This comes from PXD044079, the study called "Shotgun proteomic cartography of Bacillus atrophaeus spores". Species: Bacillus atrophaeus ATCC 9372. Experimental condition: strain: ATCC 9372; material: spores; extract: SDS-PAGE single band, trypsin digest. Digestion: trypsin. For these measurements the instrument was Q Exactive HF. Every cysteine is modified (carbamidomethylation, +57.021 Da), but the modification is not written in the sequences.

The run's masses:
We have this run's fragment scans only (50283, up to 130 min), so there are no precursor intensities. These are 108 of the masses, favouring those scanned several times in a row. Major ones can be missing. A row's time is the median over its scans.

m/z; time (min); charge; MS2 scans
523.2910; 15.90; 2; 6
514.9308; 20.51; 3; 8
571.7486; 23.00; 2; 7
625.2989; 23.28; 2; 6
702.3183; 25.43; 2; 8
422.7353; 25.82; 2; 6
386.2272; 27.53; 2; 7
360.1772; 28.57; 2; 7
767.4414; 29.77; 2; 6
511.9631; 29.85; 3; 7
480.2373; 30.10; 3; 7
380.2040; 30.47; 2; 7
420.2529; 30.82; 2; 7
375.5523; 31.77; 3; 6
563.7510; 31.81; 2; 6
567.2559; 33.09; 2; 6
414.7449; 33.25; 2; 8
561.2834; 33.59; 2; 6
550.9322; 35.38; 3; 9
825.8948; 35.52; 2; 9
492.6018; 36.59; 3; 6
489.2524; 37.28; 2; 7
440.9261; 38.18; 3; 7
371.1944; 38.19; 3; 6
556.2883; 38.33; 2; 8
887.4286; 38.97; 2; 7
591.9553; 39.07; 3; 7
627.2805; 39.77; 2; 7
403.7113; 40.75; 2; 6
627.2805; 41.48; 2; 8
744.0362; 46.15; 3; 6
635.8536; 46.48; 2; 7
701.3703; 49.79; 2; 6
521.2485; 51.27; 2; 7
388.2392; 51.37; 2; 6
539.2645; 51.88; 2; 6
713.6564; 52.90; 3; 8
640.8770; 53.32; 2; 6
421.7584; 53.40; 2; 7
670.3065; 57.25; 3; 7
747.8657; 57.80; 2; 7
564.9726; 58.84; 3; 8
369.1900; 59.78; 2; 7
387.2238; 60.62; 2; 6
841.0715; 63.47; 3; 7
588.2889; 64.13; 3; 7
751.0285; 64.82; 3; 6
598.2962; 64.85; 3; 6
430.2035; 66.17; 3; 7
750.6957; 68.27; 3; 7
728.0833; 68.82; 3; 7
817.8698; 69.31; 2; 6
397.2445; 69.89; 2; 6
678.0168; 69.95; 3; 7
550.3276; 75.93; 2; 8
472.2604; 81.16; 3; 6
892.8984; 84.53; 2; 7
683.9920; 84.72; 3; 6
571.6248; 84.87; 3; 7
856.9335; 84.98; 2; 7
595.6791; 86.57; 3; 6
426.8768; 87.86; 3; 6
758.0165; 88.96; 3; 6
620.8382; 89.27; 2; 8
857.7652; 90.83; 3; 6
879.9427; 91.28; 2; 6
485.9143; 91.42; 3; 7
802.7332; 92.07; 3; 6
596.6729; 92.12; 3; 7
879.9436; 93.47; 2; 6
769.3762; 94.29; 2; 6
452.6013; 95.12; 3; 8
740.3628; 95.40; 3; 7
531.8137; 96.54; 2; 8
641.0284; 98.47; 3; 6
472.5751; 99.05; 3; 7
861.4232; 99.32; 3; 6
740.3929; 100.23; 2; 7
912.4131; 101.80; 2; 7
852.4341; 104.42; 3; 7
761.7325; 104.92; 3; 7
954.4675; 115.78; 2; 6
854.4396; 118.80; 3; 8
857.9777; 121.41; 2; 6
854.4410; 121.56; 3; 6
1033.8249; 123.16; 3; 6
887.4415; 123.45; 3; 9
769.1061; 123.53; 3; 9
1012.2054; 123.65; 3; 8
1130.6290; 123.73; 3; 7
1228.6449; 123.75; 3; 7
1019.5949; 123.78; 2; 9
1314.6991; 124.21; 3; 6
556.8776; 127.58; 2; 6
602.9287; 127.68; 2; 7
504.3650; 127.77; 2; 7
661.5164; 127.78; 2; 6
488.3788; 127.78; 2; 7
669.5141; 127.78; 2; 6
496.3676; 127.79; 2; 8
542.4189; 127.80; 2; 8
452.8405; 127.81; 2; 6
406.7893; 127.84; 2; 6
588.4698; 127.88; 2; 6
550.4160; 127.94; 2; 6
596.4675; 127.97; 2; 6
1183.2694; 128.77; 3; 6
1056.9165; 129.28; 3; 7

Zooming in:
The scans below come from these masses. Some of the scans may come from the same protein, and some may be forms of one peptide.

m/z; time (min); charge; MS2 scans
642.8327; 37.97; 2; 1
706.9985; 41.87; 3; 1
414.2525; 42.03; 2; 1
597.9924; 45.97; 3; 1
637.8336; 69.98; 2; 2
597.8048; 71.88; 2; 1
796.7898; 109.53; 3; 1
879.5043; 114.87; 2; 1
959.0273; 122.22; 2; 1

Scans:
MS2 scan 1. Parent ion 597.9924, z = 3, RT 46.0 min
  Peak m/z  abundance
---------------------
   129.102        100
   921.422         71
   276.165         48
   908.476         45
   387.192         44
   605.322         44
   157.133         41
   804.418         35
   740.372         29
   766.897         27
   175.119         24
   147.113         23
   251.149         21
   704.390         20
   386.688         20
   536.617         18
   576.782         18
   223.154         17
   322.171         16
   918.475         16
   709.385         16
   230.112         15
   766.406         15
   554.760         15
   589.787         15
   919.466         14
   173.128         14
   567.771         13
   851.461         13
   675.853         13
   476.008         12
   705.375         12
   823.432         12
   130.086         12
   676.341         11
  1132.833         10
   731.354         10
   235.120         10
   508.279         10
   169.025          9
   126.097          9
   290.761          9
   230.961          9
Likeliest peptide: AIKEAENKGFVSTIER, 99%
From: Transcriptional regulator (BATR1942_12430, A0ABM5M010)
Annotated peaks:
a2	157.133
y1	175.119
y14(3+)	536.617
y5	605.322
y12(2+)	675.853
y6	704.390
y13(2+)	740.372
y14(2+)	804.418
y7	851.461
y8	908.476

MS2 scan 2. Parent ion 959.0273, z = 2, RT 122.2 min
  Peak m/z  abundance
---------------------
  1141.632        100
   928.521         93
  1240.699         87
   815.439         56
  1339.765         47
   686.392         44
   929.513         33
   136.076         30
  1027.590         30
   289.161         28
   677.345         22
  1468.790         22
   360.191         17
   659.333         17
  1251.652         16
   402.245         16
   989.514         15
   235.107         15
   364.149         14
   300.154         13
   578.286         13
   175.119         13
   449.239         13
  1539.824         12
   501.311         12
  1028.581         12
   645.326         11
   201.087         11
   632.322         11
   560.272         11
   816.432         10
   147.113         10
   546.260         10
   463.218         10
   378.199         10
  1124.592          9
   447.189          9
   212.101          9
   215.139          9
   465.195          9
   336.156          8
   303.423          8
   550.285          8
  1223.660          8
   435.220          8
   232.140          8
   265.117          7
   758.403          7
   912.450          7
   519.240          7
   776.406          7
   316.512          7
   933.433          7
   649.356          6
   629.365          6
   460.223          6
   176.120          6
Likeliest peptide: LTYAEVVNVIEGQVLGGR, 99%
From: Transcriptional regulator (BATR1942_12430, A0ABM5M010)
Annotated peaks:
immonium Y	136.076
y1	175.119
internal AE	201.087
b2	215.139
y2	232.140
internal YA	235.107
internal TY	265.117
y3	289.161
internal AEV	300.154
internal TYA	336.156
b3-H2O	360.191
internal YAE	364.149
b3	378.199
y4	402.245
b4	449.239
internal YAEV	463.218
internal TYAE	465.195
y5	501.311
a5	550.285
b5-H2O	560.272
b5	578.286
y6	629.365
a6	649.356
b6-H2O	659.333
b6	677.345
y7	686.392
b7-H2O	758.403
b7	776.406
y8	815.439
y9	928.521
b9	989.514
y10	1027.590
y11-NH3	1124.592
y11	1141.632
y12-NH3	1223.660
y12	1240.699
y13	1339.765
y14	1468.790
y15	1539.824

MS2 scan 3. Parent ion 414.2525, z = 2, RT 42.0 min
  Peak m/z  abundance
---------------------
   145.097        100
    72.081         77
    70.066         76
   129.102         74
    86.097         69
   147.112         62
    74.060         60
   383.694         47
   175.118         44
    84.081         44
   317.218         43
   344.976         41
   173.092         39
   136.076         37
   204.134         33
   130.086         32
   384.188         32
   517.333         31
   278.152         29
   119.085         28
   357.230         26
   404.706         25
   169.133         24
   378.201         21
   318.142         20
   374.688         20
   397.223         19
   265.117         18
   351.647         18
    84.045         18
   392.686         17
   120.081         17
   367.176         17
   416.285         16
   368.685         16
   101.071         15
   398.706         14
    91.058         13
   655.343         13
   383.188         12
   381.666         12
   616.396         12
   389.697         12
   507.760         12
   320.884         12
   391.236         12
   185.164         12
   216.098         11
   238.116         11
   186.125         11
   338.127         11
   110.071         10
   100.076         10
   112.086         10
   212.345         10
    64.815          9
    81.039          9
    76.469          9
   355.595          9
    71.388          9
Likeliest peptide: NPVTVIGK, 99%
From: Transcriptional regulator (BATR1942_12430, A0ABM5M010)
Annotated peaks:
immonium P	70.066
immonium V	72.081
immonium T	74.060
immonium K-NH3	84.081
immonium L/I	86.097
y1-H2O	129.102
y1-NH3	130.086
y1	147.112
y2-H2O	186.125
y2	204.134
y3	317.218
y7(2+)	357.230
y4	416.285
y5	517.333
y6	616.396

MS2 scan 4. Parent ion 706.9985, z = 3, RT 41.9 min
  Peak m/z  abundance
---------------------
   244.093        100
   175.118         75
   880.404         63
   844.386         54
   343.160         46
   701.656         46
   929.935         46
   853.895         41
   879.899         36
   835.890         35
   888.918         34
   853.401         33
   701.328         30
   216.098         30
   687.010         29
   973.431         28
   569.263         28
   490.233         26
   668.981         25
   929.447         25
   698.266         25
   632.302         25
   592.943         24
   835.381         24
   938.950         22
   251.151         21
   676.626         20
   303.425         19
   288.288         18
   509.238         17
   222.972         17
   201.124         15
Likeliest peptide: NEVAPSAAERDEQERFDR, 90%
From: Acyl-CoA dehydrogenase (BATR1942_16545, A0ABM5M279)
Annotated peaks:
y1	175.118
a2	216.098
b2	244.093
b3	343.160
y7(2+)	490.233
y15(3+)	592.943
y17(3+)	668.981
parent-NH3(3+)	701.328
parent-NH3(3+) isotope	701.656
y14-H2O(2+)	844.386
y14(2+)	853.401
y15-NH3(2+)	880.404
y15(2+)	888.918
y16-H2O(2+)	929.447
y16-NH3(2+)	929.935

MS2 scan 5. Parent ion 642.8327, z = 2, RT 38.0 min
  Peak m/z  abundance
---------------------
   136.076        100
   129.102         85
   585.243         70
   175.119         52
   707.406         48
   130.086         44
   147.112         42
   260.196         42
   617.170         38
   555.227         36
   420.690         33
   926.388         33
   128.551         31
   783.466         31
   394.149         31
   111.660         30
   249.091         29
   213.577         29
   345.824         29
Likeliest peptide: GGYDGKGQYVIK, 90%
From: N5-carboxyaminoimidazole ribonucleotide synthase (purK, A0ABM5LTJ5)
Annotated peaks:
y1-H2O	129.102
y1-NH3	130.086
immonium Y	136.076
y1	147.112
y2	260.196
y6	707.406
b9	926.388

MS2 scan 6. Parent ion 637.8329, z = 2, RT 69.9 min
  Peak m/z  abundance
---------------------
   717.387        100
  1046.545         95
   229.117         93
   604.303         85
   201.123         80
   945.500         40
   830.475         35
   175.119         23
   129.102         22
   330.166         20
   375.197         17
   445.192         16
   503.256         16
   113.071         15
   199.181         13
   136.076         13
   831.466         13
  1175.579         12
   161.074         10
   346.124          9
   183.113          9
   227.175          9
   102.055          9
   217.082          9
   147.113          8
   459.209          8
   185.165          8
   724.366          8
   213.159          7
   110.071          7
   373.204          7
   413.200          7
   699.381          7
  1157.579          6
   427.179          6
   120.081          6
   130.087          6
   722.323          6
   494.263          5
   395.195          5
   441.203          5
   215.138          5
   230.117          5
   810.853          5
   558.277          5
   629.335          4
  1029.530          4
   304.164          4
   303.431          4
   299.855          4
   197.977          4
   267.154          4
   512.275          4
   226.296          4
Likeliest peptide: VETDILTQAER, 99%
From: N5-carboxyaminoimidazole ribonucleotide synthase (purK, A0ABM5LTJ5)
Annotated peaks:
immonium E	102.055
y1	175.119
internal IL-CO	199.181
a2	201.123
internal LT	215.138
internal TD	217.082
internal IL	227.175
b2	229.117
y2	304.164
b3	330.166
internal ETD	346.124
y3	375.197
b4-H2O	427.179
b4	445.192
internal ETDI	459.209
y4	503.256
b5	558.277
y5	604.303
y6-H2O	699.381
y6	717.387
y7	830.475
y8	945.500
y9-NH3	1029.530
y9	1046.545
y10-H2O	1157.579
y10	1175.579

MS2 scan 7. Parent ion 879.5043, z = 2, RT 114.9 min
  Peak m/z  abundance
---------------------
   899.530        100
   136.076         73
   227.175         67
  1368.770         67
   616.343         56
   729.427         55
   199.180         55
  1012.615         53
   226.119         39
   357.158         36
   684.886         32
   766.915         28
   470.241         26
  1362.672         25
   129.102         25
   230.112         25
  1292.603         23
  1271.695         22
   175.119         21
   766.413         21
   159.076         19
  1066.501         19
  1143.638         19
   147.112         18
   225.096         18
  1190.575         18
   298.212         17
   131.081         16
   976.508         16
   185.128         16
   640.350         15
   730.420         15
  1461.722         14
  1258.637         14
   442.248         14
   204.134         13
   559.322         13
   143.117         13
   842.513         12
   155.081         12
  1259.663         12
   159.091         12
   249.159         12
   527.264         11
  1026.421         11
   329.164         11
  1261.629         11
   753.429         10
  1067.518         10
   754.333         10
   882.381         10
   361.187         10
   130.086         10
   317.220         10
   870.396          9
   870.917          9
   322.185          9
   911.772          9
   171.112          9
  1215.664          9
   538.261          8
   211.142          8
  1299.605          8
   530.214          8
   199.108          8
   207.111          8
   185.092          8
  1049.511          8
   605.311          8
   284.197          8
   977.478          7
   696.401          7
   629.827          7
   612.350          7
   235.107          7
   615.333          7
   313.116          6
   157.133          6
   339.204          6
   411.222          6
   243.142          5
Likeliest peptide: IIYPGAMIGIIGGGQLGK, 99%
From: N5-carboxyaminoimidazole ribonucleotide synthase (purK, A0ABM5LTJ5)
Annotated peaks:
y1-H2O	129.102
y1-NH3	130.086
immonium Y	136.076
internal IG-CO	143.117
y1	147.112
internal PG	155.081
internal IG	171.112
a2	199.180
y2	204.134
internal PGA	226.119
b2	227.175
internal IGI	284.197
y3	317.220
internal PGAM	357.158
internal PGAMI	470.241
internal PGAMIG	527.264
y6	559.322
y7	616.343
y15(2+)	684.886
y8	729.427
y16(2+)	766.413
y16(2+) isotope	766.915
y9	842.513
y10	899.530
y11	1012.615
y12	1143.638
y14	1271.695
y15	1368.770

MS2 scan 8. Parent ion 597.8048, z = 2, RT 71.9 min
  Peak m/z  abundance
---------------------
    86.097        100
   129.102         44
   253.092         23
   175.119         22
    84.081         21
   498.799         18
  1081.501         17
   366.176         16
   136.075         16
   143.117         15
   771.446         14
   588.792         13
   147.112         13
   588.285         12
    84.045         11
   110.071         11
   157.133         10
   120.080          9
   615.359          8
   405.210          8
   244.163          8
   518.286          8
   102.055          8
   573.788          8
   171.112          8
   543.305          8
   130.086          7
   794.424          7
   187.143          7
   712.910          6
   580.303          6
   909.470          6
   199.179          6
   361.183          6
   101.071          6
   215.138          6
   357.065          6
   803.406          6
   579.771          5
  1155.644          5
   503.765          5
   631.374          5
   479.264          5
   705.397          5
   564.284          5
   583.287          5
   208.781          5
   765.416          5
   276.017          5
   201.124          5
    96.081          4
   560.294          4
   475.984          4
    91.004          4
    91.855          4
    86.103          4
Likeliest peptide: IGDDYLLNGSK, 99%
From: Acyl-CoA dehydrogenase (BATR1942_16545, A0ABM5M279)
Annotated peaks:
immonium K-NH3	84.081
immonium L/I	86.097
y1-H2O	129.102
y1-NH3	130.086
immonium Y	136.075
a2	143.117
y1	147.112
b2	171.112
y4	405.210
y5	518.286
parent-H2O(2+)	588.792
y6	631.374
y8	909.470
y10	1081.501

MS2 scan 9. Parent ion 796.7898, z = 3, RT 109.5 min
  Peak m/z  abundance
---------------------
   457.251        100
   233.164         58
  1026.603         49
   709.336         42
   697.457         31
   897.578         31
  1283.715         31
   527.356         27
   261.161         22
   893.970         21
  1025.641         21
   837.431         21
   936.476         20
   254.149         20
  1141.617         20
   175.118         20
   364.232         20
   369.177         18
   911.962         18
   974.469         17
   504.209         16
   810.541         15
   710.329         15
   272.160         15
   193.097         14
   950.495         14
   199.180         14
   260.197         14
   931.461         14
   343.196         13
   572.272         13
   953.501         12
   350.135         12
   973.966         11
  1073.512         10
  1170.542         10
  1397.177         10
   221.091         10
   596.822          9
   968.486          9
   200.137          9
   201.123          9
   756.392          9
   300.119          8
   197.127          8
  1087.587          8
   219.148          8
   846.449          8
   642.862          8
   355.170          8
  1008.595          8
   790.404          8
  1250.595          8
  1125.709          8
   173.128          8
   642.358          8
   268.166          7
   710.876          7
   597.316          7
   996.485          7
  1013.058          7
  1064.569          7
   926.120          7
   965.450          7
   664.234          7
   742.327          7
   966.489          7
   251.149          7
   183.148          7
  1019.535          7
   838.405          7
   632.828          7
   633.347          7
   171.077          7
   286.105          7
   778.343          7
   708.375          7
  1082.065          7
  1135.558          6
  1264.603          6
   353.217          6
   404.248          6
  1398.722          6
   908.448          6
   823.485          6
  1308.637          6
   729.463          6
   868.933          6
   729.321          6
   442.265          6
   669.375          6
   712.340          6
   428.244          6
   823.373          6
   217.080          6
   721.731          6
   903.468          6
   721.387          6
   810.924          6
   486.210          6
Likeliest peptide: IIHTQDDLKEAVQSLGLPAVLK, 99%
From: N5-carboxyaminoimidazole ribonucleotide synthase (purK, A0ABM5LTJ5)
Annotated peaks:
a2	199.180
y2	260.197
internal GLP	268.166
b3	364.232
y5	527.356
b10(2+)	597.316
b11(2+)	632.828
y7	697.457
b6	708.375
y8	810.541
b15-H2O(2+)	837.431
b15(2+)	846.449
y9	897.578
b8	936.476
y10-NH3	1008.595
y19(2+)	1013.058
y10	1025.641
b9	1064.569
Probable co-eluting peptide: ASIAVCPGSFDPVTYGHLDIIR (3+, m/z 796.74): y1 175.118, b3 272.160, b4 343.196, b5 442.265, y9 1087.587, y11 1283.715

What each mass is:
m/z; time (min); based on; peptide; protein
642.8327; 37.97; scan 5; GGYDGKGQYVIK; purK
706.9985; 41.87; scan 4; NEVAPSAAERDEQERFDR; Acyl-CoA dehydrogenase (A0ABM5M279)
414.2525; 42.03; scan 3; NPVTVIGK; Transcriptional regulator (A0ABM5M010)
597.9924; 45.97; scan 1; AIKEAENKGFVSTIER; Transcriptional regulator (A0ABM5M010)
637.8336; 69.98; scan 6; VETDILTQAER; purK
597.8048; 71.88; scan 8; IGDDYLLNGSK; Acyl-CoA dehydrogenase (A0ABM5M279)
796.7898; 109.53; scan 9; IIHTQDDLKEAVQSLGLPAVLK; purK
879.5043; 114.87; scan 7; IIYPGAMIGIIGGGQLGK; purK
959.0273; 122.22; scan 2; LTYAEVVNVIEGQVLGGR; Transcriptional regulator (A0ABM5M010)

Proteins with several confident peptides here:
- Scans 1, 2 and 3: 3 peptides of Transcriptional regulator (BATR1942_12430, A0ABM5M010). These scans cover residues 40-55, 72-89 and 259-266 of its 439 residues.
- Scans 4 and 8: 2 peptides of Acyl-CoA dehydrogenase (BATR1942_16545, A0ABM5M279). These scans cover residues 22-39 and 144-154 of its 379 residues.
- Scans 5, 6, 7 and 9: 4 peptides of N5-carboxyaminoimidazole ribonucleotide synthase (purK, A0ABM5LTJ5). These scans cover residues 5-22, 127-148, 152-163 and 228-238 of its 380 residues.